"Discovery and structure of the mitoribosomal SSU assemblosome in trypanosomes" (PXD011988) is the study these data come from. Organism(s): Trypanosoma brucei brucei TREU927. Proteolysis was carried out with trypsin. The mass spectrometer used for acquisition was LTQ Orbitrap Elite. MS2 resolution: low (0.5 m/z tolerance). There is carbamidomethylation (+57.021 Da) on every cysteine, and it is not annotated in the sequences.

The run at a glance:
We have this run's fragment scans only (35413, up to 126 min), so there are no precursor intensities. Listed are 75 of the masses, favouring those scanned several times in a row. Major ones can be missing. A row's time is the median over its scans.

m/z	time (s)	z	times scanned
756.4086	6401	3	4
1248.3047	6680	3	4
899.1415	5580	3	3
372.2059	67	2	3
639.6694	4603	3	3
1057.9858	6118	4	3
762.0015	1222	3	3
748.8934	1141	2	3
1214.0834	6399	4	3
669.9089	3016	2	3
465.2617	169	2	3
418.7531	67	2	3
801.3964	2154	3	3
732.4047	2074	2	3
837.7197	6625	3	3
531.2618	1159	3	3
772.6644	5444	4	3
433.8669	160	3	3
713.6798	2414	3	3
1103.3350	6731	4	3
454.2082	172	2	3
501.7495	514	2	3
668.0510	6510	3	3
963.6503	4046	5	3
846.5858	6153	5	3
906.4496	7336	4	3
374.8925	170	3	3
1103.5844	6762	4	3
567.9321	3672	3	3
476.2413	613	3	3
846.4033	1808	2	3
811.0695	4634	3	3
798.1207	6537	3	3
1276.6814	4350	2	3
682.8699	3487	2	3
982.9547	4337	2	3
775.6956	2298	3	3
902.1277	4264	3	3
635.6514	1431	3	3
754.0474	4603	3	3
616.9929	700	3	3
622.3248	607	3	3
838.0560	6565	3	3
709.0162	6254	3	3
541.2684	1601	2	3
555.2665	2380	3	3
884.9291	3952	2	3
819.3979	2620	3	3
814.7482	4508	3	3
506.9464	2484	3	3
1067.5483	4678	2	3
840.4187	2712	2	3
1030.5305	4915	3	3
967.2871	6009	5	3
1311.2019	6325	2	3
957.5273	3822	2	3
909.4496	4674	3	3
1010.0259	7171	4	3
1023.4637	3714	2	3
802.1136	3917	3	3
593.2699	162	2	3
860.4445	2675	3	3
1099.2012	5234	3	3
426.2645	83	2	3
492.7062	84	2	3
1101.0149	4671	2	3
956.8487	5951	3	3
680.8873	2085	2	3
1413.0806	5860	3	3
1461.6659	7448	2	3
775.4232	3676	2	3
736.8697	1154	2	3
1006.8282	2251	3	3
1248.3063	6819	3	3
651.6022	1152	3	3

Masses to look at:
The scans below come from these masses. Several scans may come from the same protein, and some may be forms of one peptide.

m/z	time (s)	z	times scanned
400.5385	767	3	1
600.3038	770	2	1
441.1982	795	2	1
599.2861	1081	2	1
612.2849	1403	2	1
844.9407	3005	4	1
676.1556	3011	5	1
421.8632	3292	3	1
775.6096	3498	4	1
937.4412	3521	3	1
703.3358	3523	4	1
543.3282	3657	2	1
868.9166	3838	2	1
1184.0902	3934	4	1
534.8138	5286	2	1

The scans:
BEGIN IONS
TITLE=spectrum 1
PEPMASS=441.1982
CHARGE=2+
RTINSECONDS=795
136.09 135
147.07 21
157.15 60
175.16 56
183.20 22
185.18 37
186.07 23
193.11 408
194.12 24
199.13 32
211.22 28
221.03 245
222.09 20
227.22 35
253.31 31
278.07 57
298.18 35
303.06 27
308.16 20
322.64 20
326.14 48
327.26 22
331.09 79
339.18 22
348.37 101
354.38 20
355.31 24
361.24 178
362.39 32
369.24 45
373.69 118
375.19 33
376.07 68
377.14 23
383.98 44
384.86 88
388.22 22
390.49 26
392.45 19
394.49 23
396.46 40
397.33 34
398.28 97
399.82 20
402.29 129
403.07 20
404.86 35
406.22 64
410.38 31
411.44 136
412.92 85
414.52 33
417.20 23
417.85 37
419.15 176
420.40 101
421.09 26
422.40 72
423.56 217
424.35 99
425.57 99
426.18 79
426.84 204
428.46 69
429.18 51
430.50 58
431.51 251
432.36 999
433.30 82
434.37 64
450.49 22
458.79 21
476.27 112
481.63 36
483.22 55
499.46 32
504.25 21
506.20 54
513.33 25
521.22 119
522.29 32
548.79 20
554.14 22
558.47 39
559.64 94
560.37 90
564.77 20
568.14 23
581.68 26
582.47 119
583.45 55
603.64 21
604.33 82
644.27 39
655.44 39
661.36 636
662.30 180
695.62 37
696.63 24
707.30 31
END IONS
Peak annotations: [(175.16, "y1"), (361.24, "y2"), (476.27, "y3"), (604.33, "y4"), (661.36, "y5"), (412.92, "y6(2+)"), (221.03, "b2"), (278.07, "b3"), (406.22, "b4"), (521.22, "b5"), (707.30, "b6"), (157.15, "y1-H2O"), (644.27, "y5-NH3"), (388.22, "b4-H2O"), (504.25, "b5-NH3"), (193.11, "a2"), (432.36, "prec-H2O(2+)"), (136.09, "immonium Y"), (362.39, "y2 13C"), (522.29, "b5 13C"), (662.30, "y5 13C")]
Match: GYGQDWR (0.99)
From: DNA photolyase, putative (Tb11.01.4170, Q382U6)

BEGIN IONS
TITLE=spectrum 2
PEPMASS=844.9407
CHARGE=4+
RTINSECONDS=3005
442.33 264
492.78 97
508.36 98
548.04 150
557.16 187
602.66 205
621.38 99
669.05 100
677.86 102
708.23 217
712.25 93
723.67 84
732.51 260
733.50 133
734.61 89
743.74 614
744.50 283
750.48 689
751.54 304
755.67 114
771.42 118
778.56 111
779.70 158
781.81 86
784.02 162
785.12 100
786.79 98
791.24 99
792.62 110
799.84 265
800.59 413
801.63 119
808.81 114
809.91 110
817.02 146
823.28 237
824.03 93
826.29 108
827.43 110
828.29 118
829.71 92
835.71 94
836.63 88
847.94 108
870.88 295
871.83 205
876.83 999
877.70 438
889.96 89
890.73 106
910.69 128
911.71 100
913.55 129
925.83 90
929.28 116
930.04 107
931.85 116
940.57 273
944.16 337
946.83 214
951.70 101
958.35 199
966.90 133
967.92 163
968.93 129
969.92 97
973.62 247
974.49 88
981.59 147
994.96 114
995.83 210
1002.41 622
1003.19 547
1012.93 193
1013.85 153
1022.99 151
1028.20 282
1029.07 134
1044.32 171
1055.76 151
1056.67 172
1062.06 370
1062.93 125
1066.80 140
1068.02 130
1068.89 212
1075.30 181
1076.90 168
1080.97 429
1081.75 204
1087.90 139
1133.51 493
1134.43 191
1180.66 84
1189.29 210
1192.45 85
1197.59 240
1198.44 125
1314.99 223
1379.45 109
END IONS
Peak annotations: [(442.33, "y4"), (910.69, "y8"), (1066.80, "y10"), (889.96, "y16(2+)"), (925.83, "y17(2+)"), (1133.51, "y21(2+)"), (876.83, "y24(3+)"), (1080.97, "y30(3+)"), (508.36, "b5"), (621.38, "b6"), (750.48, "b7"), (799.84, "b15(2+)"), (1022.99, "b19(2+)"), (1087.90, "b20(2+)"), (751.54, "b7 13C")]
Match: HGTVILEPHQLQSSAFGELEHGVMHTVPVVK (0.99)
From: DNA photolyase, putative (Tb11.01.4170, Q382U6)

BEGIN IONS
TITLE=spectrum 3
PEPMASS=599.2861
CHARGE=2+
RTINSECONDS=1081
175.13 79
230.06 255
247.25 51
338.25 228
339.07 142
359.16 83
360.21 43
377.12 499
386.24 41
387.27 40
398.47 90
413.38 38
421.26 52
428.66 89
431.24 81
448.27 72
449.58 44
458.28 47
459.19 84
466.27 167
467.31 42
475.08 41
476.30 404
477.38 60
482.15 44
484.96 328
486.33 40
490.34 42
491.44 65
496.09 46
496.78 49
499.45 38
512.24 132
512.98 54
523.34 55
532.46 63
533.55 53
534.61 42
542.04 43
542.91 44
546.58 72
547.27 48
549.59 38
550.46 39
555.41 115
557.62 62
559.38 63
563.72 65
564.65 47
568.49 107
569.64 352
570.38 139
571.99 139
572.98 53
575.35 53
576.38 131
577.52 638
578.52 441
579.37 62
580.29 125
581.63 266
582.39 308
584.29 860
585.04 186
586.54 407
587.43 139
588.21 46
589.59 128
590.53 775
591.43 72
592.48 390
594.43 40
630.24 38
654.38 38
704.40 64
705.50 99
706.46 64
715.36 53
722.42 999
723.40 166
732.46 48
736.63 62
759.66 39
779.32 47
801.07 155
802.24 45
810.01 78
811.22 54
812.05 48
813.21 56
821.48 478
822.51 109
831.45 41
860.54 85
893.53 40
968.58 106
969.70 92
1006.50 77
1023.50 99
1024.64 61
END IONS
Peak annotations: [(175.13, "y1"), (338.25, "y2"), (466.27, "y3"), (594.43, "y4"), (722.42, "y5"), (821.48, "y6"), (968.58, "y7"), (484.96, "y7(2+)"), (230.06, "b2"), (377.12, "b3"), (476.30, "b4"), (732.46, "b6"), (860.54, "b7"), (1023.50, "b8"), (359.16, "b3-H2O"), (458.28, "b4-H2O"), (459.19, "b4-NH3"), (715.36, "b6-NH3"), (1006.50, "b8-NH3"), (576.38, "y4-H2O or a5"), (590.53, "prec-H2O(2+)"), (467.31, "y3 13C"), (477.38, "b4 13C"), (723.40, "y5 13C"), (822.51, "y6 13C"), (1024.64, "b8 13C")]
Match: DNFVQQQYR (0.99)
From: DNA photolyase, putative (Tb11.01.4170, Q382U6)

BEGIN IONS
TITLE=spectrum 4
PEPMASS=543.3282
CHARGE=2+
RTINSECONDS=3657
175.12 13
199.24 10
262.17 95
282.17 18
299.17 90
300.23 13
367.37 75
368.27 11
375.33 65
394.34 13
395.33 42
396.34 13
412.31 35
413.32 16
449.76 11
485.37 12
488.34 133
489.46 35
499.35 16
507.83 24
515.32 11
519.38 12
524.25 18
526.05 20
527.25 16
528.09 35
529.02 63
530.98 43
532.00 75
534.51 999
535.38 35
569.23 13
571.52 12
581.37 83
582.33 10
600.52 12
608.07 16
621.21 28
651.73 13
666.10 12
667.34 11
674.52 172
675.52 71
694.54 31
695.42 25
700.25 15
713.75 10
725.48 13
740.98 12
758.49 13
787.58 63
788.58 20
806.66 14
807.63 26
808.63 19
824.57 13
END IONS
Peak annotations: [(262.17, "y2"), (375.33, "y3"), (488.34, "y4"), (674.52, "y5"), (787.58, "y6"), (299.17, "b3"), (412.31, "b4"), (395.33, "b4-NH3"), (581.37, "b5-NH3"), (694.54, "b6-NH3"), (807.63, "b7-NH3"), (534.51, "prec-H2O(2+)"), (396.34, "b4-NH3 13C"), (489.46, "y4 13C"), (582.33, "b5-NH3 13C"), (675.52, "y5 13C"), (788.58, "y6 13C")]
Match: QGLIWLLSR (0.99)
From: DNA photolyase, putative (Tb11.01.4170, Q382U6)

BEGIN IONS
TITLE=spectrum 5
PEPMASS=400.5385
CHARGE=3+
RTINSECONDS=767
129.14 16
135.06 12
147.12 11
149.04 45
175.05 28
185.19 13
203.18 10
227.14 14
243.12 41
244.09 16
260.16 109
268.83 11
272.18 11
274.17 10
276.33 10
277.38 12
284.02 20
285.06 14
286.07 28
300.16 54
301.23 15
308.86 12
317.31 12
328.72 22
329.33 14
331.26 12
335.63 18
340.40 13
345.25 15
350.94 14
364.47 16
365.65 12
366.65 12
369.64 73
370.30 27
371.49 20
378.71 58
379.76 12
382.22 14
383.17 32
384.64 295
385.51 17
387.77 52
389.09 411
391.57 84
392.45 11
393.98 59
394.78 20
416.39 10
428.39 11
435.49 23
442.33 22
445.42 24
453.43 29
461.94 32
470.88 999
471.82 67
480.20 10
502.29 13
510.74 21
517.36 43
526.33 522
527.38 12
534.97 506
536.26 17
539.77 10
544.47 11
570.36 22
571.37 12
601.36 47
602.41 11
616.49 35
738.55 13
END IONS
Peak annotations: [(445.42, "y4"), (601.36, "y6"), (435.49, "y8(2+)"), (470.88, "y9(2+)"), (534.97, "y10(2+)"), (260.16, "b2"), (328.72, "b6(2+)"), (442.33, "b8(2+)"), (243.12, "b2-NH3"), (602.41, "y6 13C")]
Match: MQAMHGVQLGK (0.99)
From: DNA photolyase, putative (Tb11.01.4170, Q382U6)

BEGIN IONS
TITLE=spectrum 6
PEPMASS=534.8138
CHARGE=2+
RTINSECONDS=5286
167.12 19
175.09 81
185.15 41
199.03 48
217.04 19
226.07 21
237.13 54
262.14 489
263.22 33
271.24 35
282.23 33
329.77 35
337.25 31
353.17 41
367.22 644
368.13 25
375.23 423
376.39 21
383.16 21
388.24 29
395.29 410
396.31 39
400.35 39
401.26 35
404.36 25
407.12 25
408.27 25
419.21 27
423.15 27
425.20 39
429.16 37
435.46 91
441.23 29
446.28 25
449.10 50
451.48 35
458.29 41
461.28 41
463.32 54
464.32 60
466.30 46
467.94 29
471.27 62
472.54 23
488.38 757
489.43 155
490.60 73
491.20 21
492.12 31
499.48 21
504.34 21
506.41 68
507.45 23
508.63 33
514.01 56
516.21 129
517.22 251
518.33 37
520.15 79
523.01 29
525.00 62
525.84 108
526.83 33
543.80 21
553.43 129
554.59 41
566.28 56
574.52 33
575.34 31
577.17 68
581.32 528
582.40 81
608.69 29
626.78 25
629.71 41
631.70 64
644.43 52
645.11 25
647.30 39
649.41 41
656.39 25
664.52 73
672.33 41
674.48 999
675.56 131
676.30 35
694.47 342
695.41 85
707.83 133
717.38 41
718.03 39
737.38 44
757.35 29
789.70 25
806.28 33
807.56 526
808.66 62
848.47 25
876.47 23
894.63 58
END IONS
Relative to scan 4, the neutral mass is about 17.03 Da lighter. Shared peaks include scan 4's y2, y3, y4 and y5. Shifted by that mass: that scan's b3 to 282.23, b4 to 395.29.
Peak annotations: [(175.09, "y1"), (262.14, "y2"), (375.23, "y3"), (488.38, "y4"), (674.48, "y5"), (282.23, "b3"), (395.29, "b4"), (581.32, "b5"), (694.47, "b6"), (807.56, "b7"), (894.63, "b8"), (553.43, "a5"), (525.84, "prec-H2O(2+)"), (376.39, "y3 13C"), (396.31, "b4 13C"), (489.43, "y4 13C"), (582.40, "b5 13C"), (675.56, "y5 13C"), (695.41, "b6 13C"), (808.66, "b7 13C")]
Match: (pyro)-QGLIWLLSR (0.99)
From: DNA photolyase, putative (Tb11.01.4170, Q382U6)

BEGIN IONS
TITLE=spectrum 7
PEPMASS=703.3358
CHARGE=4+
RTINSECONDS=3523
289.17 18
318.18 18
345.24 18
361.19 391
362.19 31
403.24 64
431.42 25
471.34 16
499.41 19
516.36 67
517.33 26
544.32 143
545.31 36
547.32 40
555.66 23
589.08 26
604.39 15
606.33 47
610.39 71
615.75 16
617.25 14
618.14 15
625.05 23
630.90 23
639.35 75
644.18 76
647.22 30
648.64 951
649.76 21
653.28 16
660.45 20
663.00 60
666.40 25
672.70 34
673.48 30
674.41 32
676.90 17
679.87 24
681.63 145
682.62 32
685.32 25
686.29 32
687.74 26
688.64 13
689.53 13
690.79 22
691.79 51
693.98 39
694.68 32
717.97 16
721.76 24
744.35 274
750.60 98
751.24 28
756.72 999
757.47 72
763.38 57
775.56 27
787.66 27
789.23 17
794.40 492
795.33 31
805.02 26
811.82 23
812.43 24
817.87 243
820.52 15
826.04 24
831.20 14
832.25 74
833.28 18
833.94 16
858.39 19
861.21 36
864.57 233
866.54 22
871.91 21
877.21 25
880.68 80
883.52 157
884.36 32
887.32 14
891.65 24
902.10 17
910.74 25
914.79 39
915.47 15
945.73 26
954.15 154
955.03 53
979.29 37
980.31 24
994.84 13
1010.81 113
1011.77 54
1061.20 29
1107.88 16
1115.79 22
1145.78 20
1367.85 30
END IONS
Peak annotations: [(361.19, "y2"), (547.32, "y4"), (660.45, "y5"), (756.72, "y18(3+)"), (794.40, "y19(3+)"), (864.57, "y21(3+)"), (883.52, "y22(3+)"), (431.42, "b4"), (544.32, "b5"), (817.87, "b21(3+)"), (750.60, "y18-H2O(3+)"), (362.19, "y2 13C"), (545.31, "b5 13C")]
Match: YGPLLFYEYGPRPEHTDDIADWR (0.95)
From: DNA photolyase, putative (Tb11.01.4170, Q382U6)

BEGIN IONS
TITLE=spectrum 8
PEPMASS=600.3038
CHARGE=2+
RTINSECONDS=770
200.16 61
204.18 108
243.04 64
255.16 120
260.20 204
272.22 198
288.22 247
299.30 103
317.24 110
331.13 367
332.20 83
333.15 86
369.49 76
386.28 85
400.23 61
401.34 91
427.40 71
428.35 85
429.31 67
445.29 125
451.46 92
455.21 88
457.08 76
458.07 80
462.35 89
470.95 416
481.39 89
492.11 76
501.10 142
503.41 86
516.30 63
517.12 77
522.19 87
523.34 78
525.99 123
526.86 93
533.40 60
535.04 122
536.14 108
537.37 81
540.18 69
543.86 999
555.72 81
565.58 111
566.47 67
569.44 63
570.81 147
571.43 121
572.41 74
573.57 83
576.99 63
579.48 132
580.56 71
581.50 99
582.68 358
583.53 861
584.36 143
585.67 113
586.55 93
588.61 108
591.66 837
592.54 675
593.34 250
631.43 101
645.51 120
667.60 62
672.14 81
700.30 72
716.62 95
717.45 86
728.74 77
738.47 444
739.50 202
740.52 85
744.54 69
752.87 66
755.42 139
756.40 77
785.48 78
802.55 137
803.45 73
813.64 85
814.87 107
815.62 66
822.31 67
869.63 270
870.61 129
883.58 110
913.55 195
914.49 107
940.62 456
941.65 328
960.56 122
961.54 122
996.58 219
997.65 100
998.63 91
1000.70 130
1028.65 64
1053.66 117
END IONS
Same neutral mass as scan 5, at another charge and at about the same time. Recurring here: scan 5's b2, y9(2+) and y10(2+).
Peak annotations: [(204.18, "y2"), (317.24, "y3"), (738.47, "y7"), (869.63, "y8"), (940.62, "y9"), (470.95, "y9(2+)"), (535.04, "y10(2+)"), (260.20, "b2"), (331.13, "b3"), (462.35, "b4"), (755.42, "b7"), (996.58, "b9"), (1053.66, "b10"), (299.30, "y3-H2O"), (427.40, "y4-H2O"), (428.35, "y4-NH3"), (243.04, "b2-NH3"), (445.29, "b4-NH3 or y4"), (591.66, "prec-H2O(2+)"), (739.50, "y7 13C"), (756.40, "b7 13C"), (870.61, "y8 13C"), (941.65, "y9 13C"), (997.65, "b9 13C")]
Match: MQAMHGVQLGK (0.99)
From: DNA photolyase, putative (Tb11.01.4170, Q382U6)

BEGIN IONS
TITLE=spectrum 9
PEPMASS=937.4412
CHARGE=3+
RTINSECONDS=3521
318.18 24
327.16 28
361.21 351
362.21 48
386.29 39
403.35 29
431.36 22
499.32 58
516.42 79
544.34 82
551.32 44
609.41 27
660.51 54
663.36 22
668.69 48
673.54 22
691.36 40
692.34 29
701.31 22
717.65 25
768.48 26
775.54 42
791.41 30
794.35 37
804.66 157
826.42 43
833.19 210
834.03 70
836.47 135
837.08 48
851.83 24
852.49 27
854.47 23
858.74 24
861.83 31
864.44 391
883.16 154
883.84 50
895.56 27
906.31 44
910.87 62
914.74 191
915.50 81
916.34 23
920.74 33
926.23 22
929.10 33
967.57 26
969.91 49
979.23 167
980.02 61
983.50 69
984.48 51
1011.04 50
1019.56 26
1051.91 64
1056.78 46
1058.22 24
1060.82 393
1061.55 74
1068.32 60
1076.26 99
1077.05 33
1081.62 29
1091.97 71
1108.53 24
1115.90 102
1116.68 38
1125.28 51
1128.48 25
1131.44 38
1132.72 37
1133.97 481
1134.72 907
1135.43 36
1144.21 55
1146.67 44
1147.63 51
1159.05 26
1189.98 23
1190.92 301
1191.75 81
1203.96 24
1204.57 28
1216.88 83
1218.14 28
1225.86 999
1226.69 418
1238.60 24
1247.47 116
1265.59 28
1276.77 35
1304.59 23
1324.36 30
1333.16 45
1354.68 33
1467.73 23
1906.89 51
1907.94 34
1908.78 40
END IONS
Same neutral mass as scan 7, at another charge and at about the same time. The peaks in common include that scan's b4, b5, y2, y5, y21(3+) and y22(3+).
Peak annotations: [(361.21, "y2"), (660.51, "y5"), (775.54, "y6"), (1354.68, "y11"), (804.66, "y13(2+)"), (914.74, "y15(2+)"), (979.23, "y16(2+)"), (1060.82, "y17(2+)"), (1133.97, "y18(2+)"), (1190.92, "y19(2+)"), (1247.47, "y20(2+)"), (864.44, "y21(3+)"), (1324.36, "y22(2+)"), (883.16, "y22(3+)"), (318.18, "b3"), (431.36, "b4"), (544.34, "b5"), (691.36, "b6"), (854.47, "b7"), (983.50, "b8"), (1146.67, "b9"), (1076.26, "b18(2+)"), (1132.72, "b19(2+)"), (1225.86, "b21(2+)"), (836.47, "b7-H2O"), (1216.88, "b21-H2O(2+)"), (833.19, "y14(2+) or b14-H2O(2+)"), (362.21, "y2 13C"), (984.48, "b8 13C")]
Match: YGPLLFYEYGPRPEHTDDIADWR (0.99)
From: DNA photolyase, putative (Tb11.01.4170, Q382U6)

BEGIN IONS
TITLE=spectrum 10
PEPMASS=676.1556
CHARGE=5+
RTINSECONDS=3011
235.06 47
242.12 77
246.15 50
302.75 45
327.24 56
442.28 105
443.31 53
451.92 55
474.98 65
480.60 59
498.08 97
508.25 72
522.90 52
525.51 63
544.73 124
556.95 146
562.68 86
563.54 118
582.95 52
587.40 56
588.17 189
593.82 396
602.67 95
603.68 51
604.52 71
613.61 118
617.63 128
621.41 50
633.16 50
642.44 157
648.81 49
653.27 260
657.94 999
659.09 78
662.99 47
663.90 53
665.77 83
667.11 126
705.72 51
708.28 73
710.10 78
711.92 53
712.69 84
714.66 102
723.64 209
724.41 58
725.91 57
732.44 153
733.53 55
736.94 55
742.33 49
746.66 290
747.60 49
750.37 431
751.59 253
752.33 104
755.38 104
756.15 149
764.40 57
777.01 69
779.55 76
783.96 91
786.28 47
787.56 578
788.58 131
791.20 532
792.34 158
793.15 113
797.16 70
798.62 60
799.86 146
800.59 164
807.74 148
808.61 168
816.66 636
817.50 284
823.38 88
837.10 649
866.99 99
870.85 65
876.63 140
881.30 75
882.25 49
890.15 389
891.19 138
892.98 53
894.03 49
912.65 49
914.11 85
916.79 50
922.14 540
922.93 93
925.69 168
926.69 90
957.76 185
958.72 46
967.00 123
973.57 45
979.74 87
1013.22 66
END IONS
Same neutral mass as scan 2, in a different charge state and at about the same time. Shared peaks include that scan's b5, b6, b7, b15(2+), y4, y16(2+), y17(2+) and y24(3+).
Peak annotations: [(246.15, "y2"), (442.28, "y4"), (642.44, "y6"), (779.55, "y7"), (667.11, "y12(2+)"), (723.64, "y13(2+)"), (816.66, "y15(2+)"), (890.15, "y16(2+)"), (593.82, "y16(3+)"), (925.69, "y17(2+)"), (617.63, "y17(3+)"), (876.63, "y24(3+)"), (508.25, "b5"), (621.41, "b6"), (750.37, "b7"), (556.95, "b10(2+)"), (613.61, "b11(2+)"), (799.86, "b15(2+)"), (823.38, "b23(3+)"), (866.99, "b24(3+)"), (732.44, "b7-H2O"), (791.20, "b15-H2O(2+)"), (733.53, "b7-H2O 13C")]
Match: HGTVILEPHQLQSSAFGELEHGVMHTVPVVK (0.99)
From: DNA photolyase, putative (Tb11.01.4170, Q382U6)

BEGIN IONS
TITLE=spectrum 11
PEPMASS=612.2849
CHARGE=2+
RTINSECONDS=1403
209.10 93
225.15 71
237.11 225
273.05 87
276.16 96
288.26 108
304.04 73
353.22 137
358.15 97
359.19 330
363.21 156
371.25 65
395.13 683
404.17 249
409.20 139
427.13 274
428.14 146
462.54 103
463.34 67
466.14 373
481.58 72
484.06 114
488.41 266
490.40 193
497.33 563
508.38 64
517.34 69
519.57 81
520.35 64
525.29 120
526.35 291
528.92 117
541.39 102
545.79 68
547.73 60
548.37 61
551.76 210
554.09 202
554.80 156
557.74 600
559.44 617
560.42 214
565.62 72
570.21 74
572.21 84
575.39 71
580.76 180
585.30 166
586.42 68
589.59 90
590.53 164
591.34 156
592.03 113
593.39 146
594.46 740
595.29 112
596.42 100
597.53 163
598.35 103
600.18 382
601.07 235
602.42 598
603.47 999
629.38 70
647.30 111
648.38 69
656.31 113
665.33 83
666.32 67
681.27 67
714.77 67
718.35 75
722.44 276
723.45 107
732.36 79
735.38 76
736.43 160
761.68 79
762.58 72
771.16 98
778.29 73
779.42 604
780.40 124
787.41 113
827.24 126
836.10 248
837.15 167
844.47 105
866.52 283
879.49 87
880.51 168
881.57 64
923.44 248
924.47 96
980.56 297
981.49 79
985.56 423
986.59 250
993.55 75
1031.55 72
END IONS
Peak annotations: [(288.26, "y2"), (359.19, "y3"), (488.41, "y4"), (559.44, "y5"), (722.44, "y6"), (779.42, "y7"), (866.52, "y8"), (923.44, "y9"), (462.54, "y9(2+)"), (980.56, "y10"), (526.35, "y11(2+)"), (358.15, "b5"), (665.33, "b8"), (736.43, "b9"), (541.39, "y5-H2O"), (427.13, "b6-H2O"), (647.30, "b8-H2O"), (718.35, "b9-H2O"), (1031.55, "b12-H2O"), (603.47, "prec-H2O(2+)"), (560.42, "y5 13C"), (723.45, "y6 13C"), (780.40, "y7 13C"), (924.47, "y9 13C"), (981.49, "y10 13C")]
Match: N(deam)GAGGSGYAEALR (0.98)
From: DNA photolyase, putative (Tb11.01.4170, Q382U6)

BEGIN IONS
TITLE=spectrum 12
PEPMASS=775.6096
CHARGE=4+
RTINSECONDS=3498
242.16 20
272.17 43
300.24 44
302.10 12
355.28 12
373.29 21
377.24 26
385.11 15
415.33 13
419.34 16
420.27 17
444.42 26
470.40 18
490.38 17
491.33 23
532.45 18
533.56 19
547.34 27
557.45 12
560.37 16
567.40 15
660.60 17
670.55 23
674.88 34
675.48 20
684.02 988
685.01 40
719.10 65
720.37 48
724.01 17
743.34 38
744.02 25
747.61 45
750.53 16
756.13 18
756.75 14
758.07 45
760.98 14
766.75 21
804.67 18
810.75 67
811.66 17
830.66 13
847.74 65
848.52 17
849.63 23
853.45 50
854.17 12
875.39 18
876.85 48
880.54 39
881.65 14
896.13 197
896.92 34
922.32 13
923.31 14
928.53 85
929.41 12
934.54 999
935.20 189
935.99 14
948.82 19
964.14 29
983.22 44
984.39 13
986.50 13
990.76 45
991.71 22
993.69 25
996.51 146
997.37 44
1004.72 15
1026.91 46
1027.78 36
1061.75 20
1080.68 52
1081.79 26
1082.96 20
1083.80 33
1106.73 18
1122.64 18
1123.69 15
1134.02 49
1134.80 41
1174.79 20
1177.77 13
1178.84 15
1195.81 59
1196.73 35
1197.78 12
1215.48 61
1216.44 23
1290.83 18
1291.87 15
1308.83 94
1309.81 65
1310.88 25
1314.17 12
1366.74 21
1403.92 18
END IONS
Peak annotations: [(983.22, "y16(2+)"), (896.13, "y23(3+)"), (934.54, "y24(3+)"), (996.51, "y25(3+)"), (300.24, "b2"), (935.20, "b8"), (928.53, "y24-H2O(3+) or y24-NH3(3+)")]
Match: LWDGAQYTLSSEHLTTYFSEGSQWHR (0.75)
From: DNA photolyase, putative (Tb11.01.4170, Q382U6), if the peptide is right

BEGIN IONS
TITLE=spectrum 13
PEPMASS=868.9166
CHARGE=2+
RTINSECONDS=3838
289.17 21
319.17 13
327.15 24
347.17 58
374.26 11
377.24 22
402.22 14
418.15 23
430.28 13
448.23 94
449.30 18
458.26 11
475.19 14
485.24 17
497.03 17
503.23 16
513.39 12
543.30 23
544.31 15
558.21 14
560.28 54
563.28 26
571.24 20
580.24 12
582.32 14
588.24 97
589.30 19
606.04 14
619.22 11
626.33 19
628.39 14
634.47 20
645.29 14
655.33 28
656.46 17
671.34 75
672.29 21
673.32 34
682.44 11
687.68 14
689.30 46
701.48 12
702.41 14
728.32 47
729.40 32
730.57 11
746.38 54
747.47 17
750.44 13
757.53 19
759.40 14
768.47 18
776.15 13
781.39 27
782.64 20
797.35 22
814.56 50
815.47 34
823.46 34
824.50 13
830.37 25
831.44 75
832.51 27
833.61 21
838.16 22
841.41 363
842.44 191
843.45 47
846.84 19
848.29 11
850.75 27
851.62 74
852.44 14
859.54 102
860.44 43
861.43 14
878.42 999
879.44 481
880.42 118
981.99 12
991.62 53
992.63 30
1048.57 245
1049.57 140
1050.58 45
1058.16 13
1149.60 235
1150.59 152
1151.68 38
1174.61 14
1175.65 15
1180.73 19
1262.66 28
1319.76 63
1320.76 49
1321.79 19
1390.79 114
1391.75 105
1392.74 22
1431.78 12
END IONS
Peak annotations: [(377.24, "y3"), (448.23, "y4"), (563.28, "y5"), (781.39, "y7"), (878.42, "y8"), (991.62, "y9"), (1048.57, "y10"), (1149.60, "y11"), (1262.66, "y12"), (1319.76, "y13"), (1390.79, "y14"), (347.17, "b2"), (418.15, "b3"), (588.24, "b5"), (689.30, "b6"), (746.38, "b7"), (859.54, "b8"), (289.17, "y2-NH3"), (671.34, "b6-H2O"), (728.32, "b7-H2O"), (841.41, "b8-H2O"), (560.28, "a5"), (831.44, "a8"), (449.30, "y4 13C"), (589.30, "b5 13C"), (747.47, "b7 13C"), (842.44, "b8-H2O 13C"), (879.44, "y8 13C"), (992.63, "y9 13C"), (1049.57, "y10 13C"), (1150.59, "y11 13C"), (1320.76, "y13 13C"), (1391.75, "y14 13C")]
Match: WCAGLTGIPFADAAMR (0.99)
From: DNA photolyase, putative (Tb11.01.4170, Q382U6)

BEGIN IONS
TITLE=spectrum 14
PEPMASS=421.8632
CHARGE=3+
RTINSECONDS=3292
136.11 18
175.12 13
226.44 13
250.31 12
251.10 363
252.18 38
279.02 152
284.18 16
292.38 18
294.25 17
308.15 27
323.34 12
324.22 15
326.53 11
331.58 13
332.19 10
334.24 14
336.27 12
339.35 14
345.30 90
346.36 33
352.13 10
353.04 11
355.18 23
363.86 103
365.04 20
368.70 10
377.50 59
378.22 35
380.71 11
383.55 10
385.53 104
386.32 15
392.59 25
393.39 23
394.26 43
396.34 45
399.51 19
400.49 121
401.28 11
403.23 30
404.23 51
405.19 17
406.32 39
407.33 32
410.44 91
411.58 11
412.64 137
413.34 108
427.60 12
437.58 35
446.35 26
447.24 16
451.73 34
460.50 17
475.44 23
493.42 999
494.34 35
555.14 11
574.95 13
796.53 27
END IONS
Peak annotations: [(345.30, "y3"), (400.49, "y6(2+)"), (493.42, "y7(2+)"), (279.02, "b2"), (385.53, "b5-H2O(2+)"), (251.10, "a2")]
Match: DYWHWMGLR (0.99)
From: DNA photolyase, putative (Tb11.01.4170, Q382U6)

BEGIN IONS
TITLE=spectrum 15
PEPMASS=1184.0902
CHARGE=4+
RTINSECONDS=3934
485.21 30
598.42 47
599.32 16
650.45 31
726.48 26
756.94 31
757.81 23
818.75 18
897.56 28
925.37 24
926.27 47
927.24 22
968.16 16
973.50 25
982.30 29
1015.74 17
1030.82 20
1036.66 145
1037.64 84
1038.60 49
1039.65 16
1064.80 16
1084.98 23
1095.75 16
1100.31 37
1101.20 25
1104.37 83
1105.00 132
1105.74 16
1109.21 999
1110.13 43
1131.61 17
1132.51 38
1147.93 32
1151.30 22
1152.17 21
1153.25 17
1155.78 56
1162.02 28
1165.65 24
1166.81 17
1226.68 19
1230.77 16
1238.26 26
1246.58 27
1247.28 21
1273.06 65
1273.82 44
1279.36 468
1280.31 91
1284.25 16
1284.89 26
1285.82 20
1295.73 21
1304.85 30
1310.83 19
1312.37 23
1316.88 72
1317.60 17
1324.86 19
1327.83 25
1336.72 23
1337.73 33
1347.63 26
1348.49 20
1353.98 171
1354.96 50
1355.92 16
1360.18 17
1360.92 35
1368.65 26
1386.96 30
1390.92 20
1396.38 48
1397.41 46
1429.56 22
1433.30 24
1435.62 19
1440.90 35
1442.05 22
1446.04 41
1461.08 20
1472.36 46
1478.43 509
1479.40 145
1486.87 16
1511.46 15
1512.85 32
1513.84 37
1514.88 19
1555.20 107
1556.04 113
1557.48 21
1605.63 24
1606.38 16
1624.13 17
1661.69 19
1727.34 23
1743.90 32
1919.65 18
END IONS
Peak annotations: none
Match: unidentified

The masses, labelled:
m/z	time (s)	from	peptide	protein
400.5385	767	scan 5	MQAMHGVQLGK	DNA photolyase, putative (Q382U6)
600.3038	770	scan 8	MQAMHGVQLGK	DNA photolyase, putative (Q382U6)
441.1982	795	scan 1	GYGQDWR	DNA photolyase, putative (Q382U6)
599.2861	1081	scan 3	DNFVQQQYR	DNA photolyase, putative (Q382U6)
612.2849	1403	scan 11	N(deam)GAGGSGYAEALR	DNA photolyase, putative (Q382U6)
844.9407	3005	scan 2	HGTVILEPHQLQSSAFGELEHGVMHTVPVVK	DNA photolyase, putative (Q382U6)
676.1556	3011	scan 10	HGTVILEPHQLQSSAFGELEHGVMHTVPVVK	DNA photolyase, putative (Q382U6)
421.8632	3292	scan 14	DYWHWMGLR	DNA photolyase, putative (Q382U6)
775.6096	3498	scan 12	LWDGAQYTLSSEHLTTYFSEGSQWHR (uncertain)	DNA photolyase, putative (Q382U6), if the peptide is right
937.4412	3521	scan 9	YGPLLFYEYGPRPEHTDDIADWR	DNA photolyase, putative (Q382U6)
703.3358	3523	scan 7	YGPLLFYEYGPRPEHTDDIADWR	DNA photolyase, putative (Q382U6)
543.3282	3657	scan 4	QGLIWLLSR	DNA photolyase, putative (Q382U6)
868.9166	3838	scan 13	WCAGLTGIPFADAAMR	DNA photolyase, putative (Q382U6)
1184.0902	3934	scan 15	unknown	-
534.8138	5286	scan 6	(pyro)-QGLIWLLSR	DNA photolyase, putative (Q382U6)

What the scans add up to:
- Scans 1, 2, 3, 4, 5, 6, 7, 8, 9, 10, 11, 13 and 14: 9 peptides of DNA photolyase, putative (Tb11.01.4170, Q382U6). These scans cover residues 559-567, 577-608, 617-632, 646-661, 740-750 and 787-830 of its 848 residues. Scan 12 may belong here too.